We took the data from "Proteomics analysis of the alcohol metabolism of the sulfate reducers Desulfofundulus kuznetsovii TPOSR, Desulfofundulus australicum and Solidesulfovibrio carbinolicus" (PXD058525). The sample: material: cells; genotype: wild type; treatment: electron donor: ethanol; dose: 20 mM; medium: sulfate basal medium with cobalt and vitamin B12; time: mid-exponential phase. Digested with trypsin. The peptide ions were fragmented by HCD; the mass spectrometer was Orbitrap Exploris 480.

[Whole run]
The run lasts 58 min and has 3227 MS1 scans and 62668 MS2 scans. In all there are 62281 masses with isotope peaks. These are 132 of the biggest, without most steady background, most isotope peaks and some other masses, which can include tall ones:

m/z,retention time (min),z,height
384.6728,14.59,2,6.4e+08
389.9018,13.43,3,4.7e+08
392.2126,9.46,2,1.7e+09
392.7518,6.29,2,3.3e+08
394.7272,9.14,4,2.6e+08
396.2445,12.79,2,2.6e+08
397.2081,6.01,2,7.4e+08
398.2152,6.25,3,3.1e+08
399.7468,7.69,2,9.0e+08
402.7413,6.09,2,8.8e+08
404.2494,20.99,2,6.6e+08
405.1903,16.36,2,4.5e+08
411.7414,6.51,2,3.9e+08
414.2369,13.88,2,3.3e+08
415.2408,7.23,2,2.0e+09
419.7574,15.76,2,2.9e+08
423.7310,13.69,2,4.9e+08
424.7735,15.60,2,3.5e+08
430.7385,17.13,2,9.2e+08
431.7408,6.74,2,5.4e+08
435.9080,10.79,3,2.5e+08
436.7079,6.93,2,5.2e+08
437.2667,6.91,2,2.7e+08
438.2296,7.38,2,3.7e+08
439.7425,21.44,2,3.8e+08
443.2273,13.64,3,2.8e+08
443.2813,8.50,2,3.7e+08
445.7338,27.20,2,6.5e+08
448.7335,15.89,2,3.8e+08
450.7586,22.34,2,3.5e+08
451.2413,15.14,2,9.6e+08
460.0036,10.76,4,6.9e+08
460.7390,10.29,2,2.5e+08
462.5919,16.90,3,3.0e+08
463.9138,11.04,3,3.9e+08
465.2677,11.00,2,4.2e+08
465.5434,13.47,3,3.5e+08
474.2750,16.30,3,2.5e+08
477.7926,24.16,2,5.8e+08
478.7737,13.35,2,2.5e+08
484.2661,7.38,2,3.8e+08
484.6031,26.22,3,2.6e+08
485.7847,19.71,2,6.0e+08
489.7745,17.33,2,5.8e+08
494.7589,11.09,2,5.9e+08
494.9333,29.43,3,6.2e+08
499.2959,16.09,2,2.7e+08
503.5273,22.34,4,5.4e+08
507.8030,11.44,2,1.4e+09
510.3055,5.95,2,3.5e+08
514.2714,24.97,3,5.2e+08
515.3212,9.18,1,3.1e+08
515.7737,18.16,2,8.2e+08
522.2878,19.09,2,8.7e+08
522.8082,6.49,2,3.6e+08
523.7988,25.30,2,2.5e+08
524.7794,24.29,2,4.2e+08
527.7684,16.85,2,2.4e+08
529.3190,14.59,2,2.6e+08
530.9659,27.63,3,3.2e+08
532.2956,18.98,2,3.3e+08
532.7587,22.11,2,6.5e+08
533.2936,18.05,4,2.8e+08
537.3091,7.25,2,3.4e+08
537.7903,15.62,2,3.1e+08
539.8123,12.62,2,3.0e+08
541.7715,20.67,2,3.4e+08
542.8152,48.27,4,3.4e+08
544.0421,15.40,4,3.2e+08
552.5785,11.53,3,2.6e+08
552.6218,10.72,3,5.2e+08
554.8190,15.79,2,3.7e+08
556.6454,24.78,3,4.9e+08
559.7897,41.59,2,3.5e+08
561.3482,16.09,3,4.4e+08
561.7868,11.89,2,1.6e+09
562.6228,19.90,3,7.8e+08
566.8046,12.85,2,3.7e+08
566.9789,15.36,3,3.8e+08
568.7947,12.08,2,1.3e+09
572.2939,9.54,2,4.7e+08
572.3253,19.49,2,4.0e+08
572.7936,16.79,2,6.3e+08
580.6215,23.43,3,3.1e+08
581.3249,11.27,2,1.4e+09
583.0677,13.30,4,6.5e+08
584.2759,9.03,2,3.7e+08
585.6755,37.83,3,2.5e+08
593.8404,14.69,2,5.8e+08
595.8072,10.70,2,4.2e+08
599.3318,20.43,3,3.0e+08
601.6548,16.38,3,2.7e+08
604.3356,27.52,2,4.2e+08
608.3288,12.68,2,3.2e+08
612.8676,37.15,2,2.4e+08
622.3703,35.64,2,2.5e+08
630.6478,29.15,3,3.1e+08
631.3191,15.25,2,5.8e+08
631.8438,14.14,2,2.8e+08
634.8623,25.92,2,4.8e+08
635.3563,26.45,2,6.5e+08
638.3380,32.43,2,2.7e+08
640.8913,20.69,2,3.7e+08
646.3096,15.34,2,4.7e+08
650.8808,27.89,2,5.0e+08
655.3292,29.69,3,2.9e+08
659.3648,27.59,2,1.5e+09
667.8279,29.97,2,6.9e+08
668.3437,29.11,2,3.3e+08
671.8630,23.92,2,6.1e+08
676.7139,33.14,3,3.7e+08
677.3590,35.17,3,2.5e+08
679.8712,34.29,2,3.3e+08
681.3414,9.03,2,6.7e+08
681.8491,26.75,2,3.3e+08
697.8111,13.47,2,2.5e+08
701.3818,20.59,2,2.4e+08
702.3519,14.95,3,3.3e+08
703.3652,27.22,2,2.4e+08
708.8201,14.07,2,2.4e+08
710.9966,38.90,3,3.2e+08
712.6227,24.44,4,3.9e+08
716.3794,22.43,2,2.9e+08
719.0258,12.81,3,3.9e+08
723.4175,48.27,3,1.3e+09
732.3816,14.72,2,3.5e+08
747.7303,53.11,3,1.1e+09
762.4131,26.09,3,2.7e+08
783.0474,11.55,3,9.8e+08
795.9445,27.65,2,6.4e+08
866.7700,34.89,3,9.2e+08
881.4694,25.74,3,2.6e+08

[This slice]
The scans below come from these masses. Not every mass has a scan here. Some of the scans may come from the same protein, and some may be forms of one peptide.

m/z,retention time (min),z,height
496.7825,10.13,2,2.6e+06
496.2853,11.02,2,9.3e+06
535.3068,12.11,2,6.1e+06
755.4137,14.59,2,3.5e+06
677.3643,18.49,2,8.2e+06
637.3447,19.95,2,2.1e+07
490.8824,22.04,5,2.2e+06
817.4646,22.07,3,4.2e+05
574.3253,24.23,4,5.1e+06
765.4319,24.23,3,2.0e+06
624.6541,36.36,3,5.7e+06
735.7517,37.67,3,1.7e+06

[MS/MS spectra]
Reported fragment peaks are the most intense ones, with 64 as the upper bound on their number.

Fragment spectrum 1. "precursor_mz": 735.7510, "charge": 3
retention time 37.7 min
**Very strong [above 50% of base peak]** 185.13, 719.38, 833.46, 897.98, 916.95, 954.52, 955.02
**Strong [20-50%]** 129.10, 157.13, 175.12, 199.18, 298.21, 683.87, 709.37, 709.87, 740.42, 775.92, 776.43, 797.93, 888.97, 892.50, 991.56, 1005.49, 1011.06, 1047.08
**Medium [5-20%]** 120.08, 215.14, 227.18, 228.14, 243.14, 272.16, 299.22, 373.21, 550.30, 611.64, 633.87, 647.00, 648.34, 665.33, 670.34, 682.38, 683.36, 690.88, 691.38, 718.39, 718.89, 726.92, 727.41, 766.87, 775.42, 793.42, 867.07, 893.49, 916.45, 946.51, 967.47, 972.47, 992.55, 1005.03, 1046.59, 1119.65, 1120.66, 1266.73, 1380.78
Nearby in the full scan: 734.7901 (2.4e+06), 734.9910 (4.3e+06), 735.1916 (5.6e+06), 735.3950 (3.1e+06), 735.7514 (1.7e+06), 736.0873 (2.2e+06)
Possible peptides:
1) LALLEADVNFKVVKDFVER | 0.99
From: Signal recognition particle protein (ffh, A0A4P6HYX9, Solidesulfovibrio carbinolicus)
Identified fragments: 120.08 [immonium F] | 157.13 [a(2)] | 175.12 [y(1)] | 185.13 [b(2)] | 199.18 [internal LL-CO] | 215.14 [internal LE-CO] | 227.18 [internal LL] | 243.14 [internal LE] | 298.21 [b(3)] | 550.30 [y(4)] | 633.87 [y(10)++] | 665.33 [y(5)] | 682.38 [y(11)-NH3++] | 690.88 [y(11)++] | 691.38 [y(11)++ isotope] | 740.42 [y(12)++] | 775.42 [y(6)-H2O] | 793.42 [y(6)] | 797.93 [y(13)++] | 833.46 [y(14)++] | 888.97 [y(15)-H2O++] | 892.50 [y(7)] | 893.49 [b(16)-NH3++] | 897.98 [y(15)++] | 954.52 [y(16)++] | 955.02 [y(16)++ isotope] | 991.56 [y(8)] | 1011.06 [y(17)++] | 1046.59 [y(18)++] | 1119.65 [y(9)] | 1266.73 [y(10)] | 1380.78 [y(11)]

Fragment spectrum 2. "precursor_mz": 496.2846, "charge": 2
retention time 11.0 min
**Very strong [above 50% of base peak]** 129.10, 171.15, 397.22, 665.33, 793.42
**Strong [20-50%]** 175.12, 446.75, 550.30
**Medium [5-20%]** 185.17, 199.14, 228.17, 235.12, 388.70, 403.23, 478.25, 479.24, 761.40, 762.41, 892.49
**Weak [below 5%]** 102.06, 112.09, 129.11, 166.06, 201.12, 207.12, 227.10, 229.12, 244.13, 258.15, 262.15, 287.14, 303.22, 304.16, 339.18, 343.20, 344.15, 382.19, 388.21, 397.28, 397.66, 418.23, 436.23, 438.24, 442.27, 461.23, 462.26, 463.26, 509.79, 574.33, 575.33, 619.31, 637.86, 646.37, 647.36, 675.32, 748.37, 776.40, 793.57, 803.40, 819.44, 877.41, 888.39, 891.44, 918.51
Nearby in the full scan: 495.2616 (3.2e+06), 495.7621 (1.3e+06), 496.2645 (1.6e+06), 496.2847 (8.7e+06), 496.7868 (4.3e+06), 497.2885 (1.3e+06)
Compared with scan 1, this peptide measures about 1213.68 Da lighter. Shared peaks include scan 1's y(1), y(4), y(5), y(6) and y(7).
Possible peptides:
1) VVKDFVER | 0.99
From: Signal recognition particle protein (ffh, A0A4P6HYX9, Solidesulfovibrio carbinolicus)
Identified fragments: 102.06 [immonium E] | 112.09 [immonium R-NH3] | 129.11 [immonium R] | 171.15 [a(2)] | 175.12 [y(1)] | 199.14 [b(2)] | 201.12 [internal VE-CO] | 228.17 [internal VK] | 229.12 [internal VE] | 244.13 [internal KD] | 287.14 [y(2)-NH3] | 304.16 [y(2)] | 343.20 [internal VKD] | 388.21 [y(6)-H2O++] | 388.70 [y(6)-NH3++] | 397.22 [y(6)++] | 403.23 [y(3)] | 438.24 [y(7)-NH3++] | 442.27 [b(4)] | 446.75 [y(7)++] | 550.30 [y(4)] | 665.33 [y(5)] | 776.40 [y(6)-NH3] | 793.42 [y(6)] | 892.49 [y(7)]

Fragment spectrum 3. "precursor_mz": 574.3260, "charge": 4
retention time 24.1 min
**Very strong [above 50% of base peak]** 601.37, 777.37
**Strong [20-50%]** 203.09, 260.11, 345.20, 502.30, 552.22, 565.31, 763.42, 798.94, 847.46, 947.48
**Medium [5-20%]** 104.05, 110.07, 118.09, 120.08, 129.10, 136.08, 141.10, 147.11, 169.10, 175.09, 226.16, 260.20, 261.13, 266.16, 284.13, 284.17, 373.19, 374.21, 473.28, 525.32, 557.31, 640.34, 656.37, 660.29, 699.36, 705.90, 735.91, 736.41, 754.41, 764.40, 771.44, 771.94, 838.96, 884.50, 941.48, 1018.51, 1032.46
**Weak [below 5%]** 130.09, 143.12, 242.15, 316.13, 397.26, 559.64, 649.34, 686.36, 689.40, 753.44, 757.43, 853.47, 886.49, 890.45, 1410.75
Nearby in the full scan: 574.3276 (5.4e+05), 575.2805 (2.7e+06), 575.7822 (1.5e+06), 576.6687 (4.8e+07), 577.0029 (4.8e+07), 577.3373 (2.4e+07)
Possible peptides:
1) KPYLVPADVYRPAAIDQLHK | 0.99
From: Signal recognition particle protein (ffh, A0A4P6HYX9, Solidesulfovibrio carbinolicus)
Identified fragments: 110.07 [immonium H] | 129.10 [y(1)-H2O] | 130.09 [y(1)-NH3] | 136.08 [immonium Y] | 141.10 [internal PA-CO] | 147.11 [y(1)] | 169.10 [internal PA] | 226.16 [b(2)] | 242.15 [internal QL] | 261.13 [internal PY] | 266.16 [y(2)-H2O] | 284.13 [internal PAD] | 284.17 [y(2)] | 374.21 [internal PYL] | 397.26 [y(3)] | 473.28 [internal PYLV] | 502.30 [b(4)] | 525.32 [y(4)] | 565.31 [y(15)+++] | 601.37 [b(5)] | 640.34 [y(5)] | 656.37 [y(11)++] | 705.90 [y(12)++] | 735.91 [b(13)++] | 736.41 [y(6)-NH3] | 753.44 [y(6)] | 754.41 [y(13)-H2O++] | 763.42 [y(13)++] | 771.44 [b(14)++] | 771.94 [b(14)++ isotope] | 798.94 [y(14)++] | 838.96 [y(15)-NH3++] | 847.46 [y(15)++] | 884.50 [b(8)]

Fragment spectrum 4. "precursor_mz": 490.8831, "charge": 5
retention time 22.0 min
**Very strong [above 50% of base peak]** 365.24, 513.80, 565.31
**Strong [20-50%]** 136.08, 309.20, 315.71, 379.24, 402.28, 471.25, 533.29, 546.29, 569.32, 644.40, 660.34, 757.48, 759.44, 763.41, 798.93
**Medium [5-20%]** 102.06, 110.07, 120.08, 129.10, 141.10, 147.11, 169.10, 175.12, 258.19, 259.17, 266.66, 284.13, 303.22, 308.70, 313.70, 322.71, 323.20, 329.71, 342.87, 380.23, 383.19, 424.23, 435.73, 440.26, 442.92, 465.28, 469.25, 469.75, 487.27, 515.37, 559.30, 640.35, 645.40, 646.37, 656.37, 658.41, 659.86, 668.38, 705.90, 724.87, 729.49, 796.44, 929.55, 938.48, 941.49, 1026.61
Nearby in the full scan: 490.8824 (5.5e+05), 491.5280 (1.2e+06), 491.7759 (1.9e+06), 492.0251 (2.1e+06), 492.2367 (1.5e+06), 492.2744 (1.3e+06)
Relative to scan 3, the neutral mass is about 156.10 Da heavier. Recurring here: scan 3's y(1), y(5), y(11)++, y(12)++, y(13)++, y(14)++ and y(15)+++. Moved by the same mass: scan 3's b(4) to 658.41 (b(5) here), b(5) to 757.48 (b(6) here).
Possible peptides:
1) RKPYLVPADVYRPAAIDQLHK | 0.90
From: Signal recognition particle protein (ffh, A0A4P6HYX9, Solidesulfovibrio carbinolicus)
Identified fragments: 110.07 [immonium H] | 129.10 [y(1)-H2O] | 136.08 [immonium Y] | 147.11 [y(1)] | 284.13 [internal PAD] | 329.71 [b(5)++] | 379.24 [b(6)++] | 380.23 [y(3)-NH3] | 383.19 [internal VPAD] | 487.27 [precursor-H2O^5] | 565.31 [y(15)+++] | 640.35 [y(5)] | 656.37 [y(11)++] | 658.41 [b(5)] | 705.90 [y(12)++] | 757.48 [b(6)] | 763.41 [y(13)++] | 798.93 [y(14)++]

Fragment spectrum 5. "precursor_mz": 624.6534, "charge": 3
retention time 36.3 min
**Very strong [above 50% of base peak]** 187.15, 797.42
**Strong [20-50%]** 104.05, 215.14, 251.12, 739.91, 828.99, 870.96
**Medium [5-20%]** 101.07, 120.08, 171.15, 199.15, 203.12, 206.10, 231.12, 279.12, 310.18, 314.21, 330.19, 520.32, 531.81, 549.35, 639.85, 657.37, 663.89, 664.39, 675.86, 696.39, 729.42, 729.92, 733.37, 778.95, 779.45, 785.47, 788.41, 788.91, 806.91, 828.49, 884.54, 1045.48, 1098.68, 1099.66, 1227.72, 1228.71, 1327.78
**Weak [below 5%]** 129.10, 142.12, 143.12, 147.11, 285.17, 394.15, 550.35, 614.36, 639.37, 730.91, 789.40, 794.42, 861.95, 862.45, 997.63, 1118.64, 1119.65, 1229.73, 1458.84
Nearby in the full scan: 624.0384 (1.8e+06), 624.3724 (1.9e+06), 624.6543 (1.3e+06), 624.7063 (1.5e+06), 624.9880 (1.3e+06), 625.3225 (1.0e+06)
Possible peptides:
1) MFDSLTDRLEDVFRK | 0.99
From: Signal recognition particle protein (ffh, A0A4P6HYX9, Solidesulfovibrio carbinolicus)
Identified fragments: 104.05 [immonium M] | 120.08 [immonium F] | 129.10 [y(1)-H2O] | 147.11 [y(1)] | 251.12 [a(2)] | 279.12 [b(2)] | 394.15 [b(3)] | 531.81 [y(8)++] | 549.35 [y(4)] | 639.85 [y(10)++] | 696.39 [y(11)++] | 739.91 [y(12)++] | 788.41 [y(13)-H2O++] | 788.91 [y(13)-NH3++] | 797.42 [y(13)++] | 861.95 [y(14)-H2O++] | 862.45 [y(14)-H2O++ isotope] | 870.96 [y(14)++]
Apparently also in the isolation window: TIVVMVETLVKHPLYK, 3+, precursor 624.04. Ions: 215.14 [b(2)] | 310.18 [y(2)] | 314.21 [b(3)] | 520.32 [y(4)] | 657.37 [y(5)] | 785.47 [y(6)] | 884.54 [y(7)] | 997.63 [y(8)] | 1098.68 [y(9)] | 1227.72 [y(10)]

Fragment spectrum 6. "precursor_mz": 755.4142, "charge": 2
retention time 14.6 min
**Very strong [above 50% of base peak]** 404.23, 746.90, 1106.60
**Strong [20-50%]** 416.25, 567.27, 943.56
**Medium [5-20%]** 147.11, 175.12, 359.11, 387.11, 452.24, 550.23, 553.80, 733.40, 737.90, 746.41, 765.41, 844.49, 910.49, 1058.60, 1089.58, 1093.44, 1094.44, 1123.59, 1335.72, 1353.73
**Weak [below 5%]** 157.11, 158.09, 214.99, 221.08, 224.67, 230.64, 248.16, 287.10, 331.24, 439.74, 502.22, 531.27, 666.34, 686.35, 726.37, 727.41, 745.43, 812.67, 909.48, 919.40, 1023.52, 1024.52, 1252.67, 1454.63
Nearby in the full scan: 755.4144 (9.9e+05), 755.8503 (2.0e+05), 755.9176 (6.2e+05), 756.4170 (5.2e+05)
Possible peptides:
1) RTGHDVVLLDTAGR | 0.99
From: Signal recognition particle protein (ffh, A0A4P6HYX9, Solidesulfovibrio carbinolicus)
Identified fragments: 157.11 [y(1)-H2O] | 158.09 [y(1)-NH3] | 175.12 [y(1)] | 404.23 [y(4)] | 439.74 [b(8)++] | 452.24 [b(4)] | 502.22 [y(5)-NH3] | 550.23 [b(5)-NH3] | 553.80 [b(10)++] | 567.27 [b(5)] | 666.34 [b(6)] | 727.41 [y(7)-H2O] | 745.43 [y(7)] | 746.41 [precursor-H2O++] | 746.90 [precursor-NH3++] | 765.41 [b(7)] | 844.49 [y(8)] | 943.56 [y(9)] | 1058.60 [y(10)] | 1089.58 [b(10)-NH3] | 1106.60 [b(10)] | 1252.67 [y(12)] | 1335.72 [b(13)] | 1353.73 [y(13)]

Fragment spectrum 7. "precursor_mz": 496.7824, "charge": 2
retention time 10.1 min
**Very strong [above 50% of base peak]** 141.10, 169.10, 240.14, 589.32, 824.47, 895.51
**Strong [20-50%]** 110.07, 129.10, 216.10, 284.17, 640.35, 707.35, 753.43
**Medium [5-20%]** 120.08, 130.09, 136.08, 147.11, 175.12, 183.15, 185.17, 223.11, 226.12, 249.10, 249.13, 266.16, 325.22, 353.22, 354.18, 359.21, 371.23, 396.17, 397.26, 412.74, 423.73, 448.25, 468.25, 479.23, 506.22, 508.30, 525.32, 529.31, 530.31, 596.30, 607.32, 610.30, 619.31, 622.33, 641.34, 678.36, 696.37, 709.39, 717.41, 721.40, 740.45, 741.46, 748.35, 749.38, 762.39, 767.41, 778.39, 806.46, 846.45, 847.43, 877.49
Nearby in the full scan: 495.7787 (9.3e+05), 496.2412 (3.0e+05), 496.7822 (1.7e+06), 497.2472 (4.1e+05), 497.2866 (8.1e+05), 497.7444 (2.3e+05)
Against scan 3, this peptide measures about 1301.72 Da lighter. Shared peaks include that scan's y(1), y(2), y(3), y(4), y(5) and y(6).
Possible peptides:
1) PAAIDQLHK | 0.99
From: Signal recognition particle protein (ffh, A0A4P6HYX9, Solidesulfovibrio carbinolicus)
Identified fragments: 110.07 [immonium H] | 129.10 [y(1)-H2O] | 130.09 [y(1)-NH3] | 141.10 [a(2)] | 147.11 [y(1)] | 169.10 [b(2)] | 240.14 [b(3)] | 266.16 [y(2)-H2O] | 284.17 [y(2)] | 325.22 [a(4)] | 353.22 [b(4)] | 397.26 [y(3)] | 412.74 [y(7)++] | 423.73 [b(8)++] | 448.25 [y(8)++] | 468.25 [b(5)] | 508.30 [y(4)-NH3] | 525.32 [y(4)] | 596.30 [b(6)] | 622.33 [y(5)-H2O] | 640.35 [y(5)] | 709.39 [b(7)] | 753.43 [y(6)] | 806.46 [y(7)-H2O] | 824.47 [y(7)] | 846.45 [b(8)] | 877.49 [y(8)-H2O] | 895.51 [y(8)]

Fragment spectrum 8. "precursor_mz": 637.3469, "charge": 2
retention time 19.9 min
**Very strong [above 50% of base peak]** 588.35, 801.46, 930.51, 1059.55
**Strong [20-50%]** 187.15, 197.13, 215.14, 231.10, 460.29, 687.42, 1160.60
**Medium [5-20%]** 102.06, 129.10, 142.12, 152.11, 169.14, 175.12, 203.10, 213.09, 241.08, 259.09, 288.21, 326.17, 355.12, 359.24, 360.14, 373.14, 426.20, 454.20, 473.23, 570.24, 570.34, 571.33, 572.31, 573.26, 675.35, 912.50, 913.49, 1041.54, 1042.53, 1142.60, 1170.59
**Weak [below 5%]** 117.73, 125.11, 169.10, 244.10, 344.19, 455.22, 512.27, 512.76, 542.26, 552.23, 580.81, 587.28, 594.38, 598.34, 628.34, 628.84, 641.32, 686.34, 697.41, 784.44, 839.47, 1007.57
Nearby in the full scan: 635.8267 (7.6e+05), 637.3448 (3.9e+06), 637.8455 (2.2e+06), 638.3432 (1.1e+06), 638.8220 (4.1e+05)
Possible peptides:
1) LTEENVQTALR | 0.99
From: Signal recognition particle protein (ffh, A0A4P6HYX9, Solidesulfovibrio carbinolicus)
Identified fragments: 102.06 [immonium E] | 175.12 [y(1)] | 187.15 [a(2)] | 197.13 [b(2)-H2O] | 203.10 [internal TE-CO] | 213.09 [internal TE-H2O] | 215.14 [b(2)] | 231.10 [internal TE] | 241.08 [internal EE-H2O] | 244.10 [internal EN] | 259.09 [internal EE] | 288.21 [y(2)] | 326.17 [b(3)-H2O] | 344.19 [b(3)] | 355.12 [internal EEN-H2O] | 359.24 [y(3)] | 360.14 [internal TEE] | 373.14 [internal EEN] | 455.22 [b(4)-H2O] | 460.29 [y(4)] | 473.23 [b(4)] | 570.24 [b(5)-NH3] | 570.34 [y(5)-H2O] | 580.81 [y(10)++] | 587.28 [b(5)] | 588.35 [y(5)] | 628.34 [precursor-H2O++] | 628.84 [precursor-H2O++ isotope] | 686.34 [b(6)] | 687.42 [y(6)] | 784.44 [y(7)-NH3] | 801.46 [y(7)] | 912.50 [y(8)-H2O] | 913.49 [y(8)-NH3] | 930.51 [y(8)] | 1041.54 [y(9)-H2O] | 1042.53 [y(9)-NH3] | 1059.55 [y(9)] | 1160.60 [y(10)]

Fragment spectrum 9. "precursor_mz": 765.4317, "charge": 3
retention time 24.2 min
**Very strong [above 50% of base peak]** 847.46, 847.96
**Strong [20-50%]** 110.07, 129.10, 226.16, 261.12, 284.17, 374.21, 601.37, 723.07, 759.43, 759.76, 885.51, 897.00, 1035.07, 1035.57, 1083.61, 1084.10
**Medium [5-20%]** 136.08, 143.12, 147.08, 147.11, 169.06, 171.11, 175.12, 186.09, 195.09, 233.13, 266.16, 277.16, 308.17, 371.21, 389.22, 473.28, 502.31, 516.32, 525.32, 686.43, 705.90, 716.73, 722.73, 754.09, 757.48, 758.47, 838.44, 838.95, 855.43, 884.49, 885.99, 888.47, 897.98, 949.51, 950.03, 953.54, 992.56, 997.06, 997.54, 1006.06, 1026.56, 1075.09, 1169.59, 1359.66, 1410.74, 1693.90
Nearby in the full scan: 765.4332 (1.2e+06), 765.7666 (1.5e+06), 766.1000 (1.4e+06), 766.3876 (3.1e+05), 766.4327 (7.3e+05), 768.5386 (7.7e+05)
The same neutral mass as scan 3, in a different charge state and at about the same time. The peaks in common include that scan's b(4), b(5), b(8), y(1), y(2), y(4), y(12)++ and y(15)++.
Possible peptides:
1) KPYLVPADVYRPAAIDQLHK | 0.99
From: Signal recognition particle protein (ffh, A0A4P6HYX9, Solidesulfovibrio carbinolicus)
Identified fragments: 110.07 [immonium H] | 129.10 [y(1)-H2O] | 136.08 [immonium Y] | 147.11 [y(1)] | 226.16 [b(2)] | 233.13 [internal PY-CO] | 261.12 [internal PY] | 266.16 [y(2)-H2O] | 277.16 [internal YL] | 284.17 [y(2)] | 371.21 [b(3)-H2O] | 374.21 [internal PYL] | 389.22 [b(3)] | 473.28 [internal PYLV] | 502.31 [b(4)] | 525.32 [y(4)] | 601.37 [b(5)] | 705.90 [y(12)++] | 722.73 [y(19)+++] | 723.07 [y(19)+++ isotope] | 759.43 [precursor-H2O+++] | 759.76 [precursor-NH3+++] | 838.95 [y(15)-NH3++] | 847.46 [y(15)++] | 847.96 [y(15)++ isotope] | 884.49 [b(8)] | 888.47 [y(16)-NH3++] | 897.00 [y(16)++] | 949.51 [b(17)++] | 953.54 [y(17)++] | 992.56 [y(9)] | 997.06 [b(18)-H2O++] | 997.54 [b(18)-NH3++] | 1006.06 [b(18)++] | 1026.56 [y(18)-NH3++] | 1035.07 [y(18)++] | 1035.57 [y(18)++ isotope] | 1075.09 [y(19)-NH3++] | 1083.61 [y(19)++] | 1693.90 [y(15)]

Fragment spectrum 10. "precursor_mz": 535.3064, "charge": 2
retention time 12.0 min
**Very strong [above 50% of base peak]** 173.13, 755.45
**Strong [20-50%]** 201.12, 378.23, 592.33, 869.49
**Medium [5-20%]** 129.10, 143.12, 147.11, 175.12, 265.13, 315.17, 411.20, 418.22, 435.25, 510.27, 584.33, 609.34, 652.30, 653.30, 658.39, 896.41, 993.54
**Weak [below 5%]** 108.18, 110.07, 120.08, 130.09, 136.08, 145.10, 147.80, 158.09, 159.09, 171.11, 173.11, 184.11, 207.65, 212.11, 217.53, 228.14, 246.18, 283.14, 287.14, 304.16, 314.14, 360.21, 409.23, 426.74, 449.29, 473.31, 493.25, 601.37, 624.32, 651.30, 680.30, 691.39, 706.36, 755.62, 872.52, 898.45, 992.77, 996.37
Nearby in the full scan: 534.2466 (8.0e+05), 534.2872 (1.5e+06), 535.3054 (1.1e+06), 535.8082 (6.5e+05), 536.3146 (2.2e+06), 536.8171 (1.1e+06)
Possible peptides:
1) SLNPGQQVVK | 0.99
From: Signal recognition particle protein (ffh, A0A4P6HYX9, Solidesulfovibrio carbinolicus)
Identified fragments: 129.10 [y(1)-H2O] | 130.09 [y(1)-NH3] | 147.11 [y(1)] | 173.13 [a(2)] | 184.11 [internal NP-CO] | 201.12 [b(2)] | 212.11 [internal NP] | 228.14 [internal LN] | 246.18 [y(2)] | 283.14 [internal PGQ] | 315.17 [b(3)] | 378.23 [y(7)++] | 411.20 [internal PGQQ] | 426.74 [y(8)-NH3++] | 435.25 [y(8)++] | 473.31 [y(4)] | 510.27 [internal PGQQV] | 601.37 [y(5)] | 609.34 [internal PGQQVV] | 658.39 [y(6)] | 755.45 [y(7)] | 869.49 [y(8)]

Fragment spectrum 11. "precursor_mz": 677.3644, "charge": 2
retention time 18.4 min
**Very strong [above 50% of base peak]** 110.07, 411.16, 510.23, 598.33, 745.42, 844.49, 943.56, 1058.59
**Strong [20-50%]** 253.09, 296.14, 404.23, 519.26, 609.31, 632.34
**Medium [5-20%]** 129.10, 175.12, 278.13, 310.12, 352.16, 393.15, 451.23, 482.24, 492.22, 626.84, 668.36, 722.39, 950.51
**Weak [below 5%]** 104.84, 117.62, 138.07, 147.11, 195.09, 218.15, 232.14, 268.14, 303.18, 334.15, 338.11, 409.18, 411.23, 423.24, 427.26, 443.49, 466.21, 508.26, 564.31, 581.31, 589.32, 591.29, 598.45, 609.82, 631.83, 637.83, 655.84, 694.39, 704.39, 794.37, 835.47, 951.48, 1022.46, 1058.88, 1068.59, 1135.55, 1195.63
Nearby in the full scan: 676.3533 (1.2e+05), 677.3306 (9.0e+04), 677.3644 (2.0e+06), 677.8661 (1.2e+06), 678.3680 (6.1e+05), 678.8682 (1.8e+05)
Against scan 6, the neutral mass is about 156.10 Da lighter. Recurring here: scan 6's y(1), y(4), y(7), y(8), y(9) and y(10). Moved by the same mass: that scan's b(4) to 296.14 (b(3) here), b(5) to 411.16 (b(4) here), b(6) to 510.23 (b(5) here), b(7) to 609.31 (b(6) here).
Possible peptides:
1) TGHDVVLLDTAGR | 0.99
From: Signal recognition particle protein (ffh, A0A4P6HYX9, Solidesulfovibrio carbinolicus)
Identified fragments: 110.07 [immonium H] | 175.12 [y(1)] | 195.09 [internal GH] | 232.14 [y(2)] | 253.09 [internal HD] | 268.14 [a(3)] | 278.13 [b(3)-H2O] | 296.14 [b(3)] | 303.18 [y(3)] | 310.12 [internal GHD] | 352.16 [internal HDV] | 393.15 [b(4)-H2O] | 404.23 [y(4)] | 411.16 [b(4)] | 451.23 [internal HDVV] | 482.24 [a(5)] | 492.22 [b(5)-H2O] | 510.23 [b(5)] | 519.26 [y(5)] | 581.31 [a(6)] | 589.32 [y(11)-H2O++] | 591.29 [b(6)-H2O] | 598.33 [y(11)++] | 609.31 [b(6)] | 626.84 [y(12)++] | 632.34 [y(6)] | 668.36 [precursor-H2O++] | 694.39 [a(7)] | 722.39 [b(7)] | 745.42 [y(7)] | 835.47 [b(8)] | 844.49 [y(8)] | 943.56 [y(9)] | 1058.59 [y(10)]

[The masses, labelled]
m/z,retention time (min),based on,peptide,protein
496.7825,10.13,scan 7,PAAIDQLHK,ffh
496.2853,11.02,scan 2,VVKDFVER,ffh
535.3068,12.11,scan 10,SLNPGQQVVK,ffh
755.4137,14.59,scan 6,RTGHDVVLLDTAGR,ffh
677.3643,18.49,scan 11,TGHDVVLLDTAGR,ffh
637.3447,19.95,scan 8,LTEENVQTALR,ffh
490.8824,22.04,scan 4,RKPYLVPADVYRPAAIDQLHK,ffh
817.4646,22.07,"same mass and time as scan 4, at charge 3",RKPYLVPADVYRPAAIDQLHK,ffh
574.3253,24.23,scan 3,KPYLVPADVYRPAAIDQLHK,ffh
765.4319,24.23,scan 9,KPYLVPADVYRPAAIDQLHK,ffh
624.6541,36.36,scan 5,MFDSLTDRLEDVFRK,ffh
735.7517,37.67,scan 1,LALLEADVNFKVVKDFVER,ffh

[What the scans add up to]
- Scans 1, 2, 3, 4, 5, 6, 7, 8, 9, 10 and 11: 10 peptides of Signal recognition particle protein (ffh, A0A4P6HYX9, Solidesulfovibrio carbinolicus). These scans cover residues 1-15, 22-32, 36-54, 67-76, 129-149 and 180-193 of its 508 residues.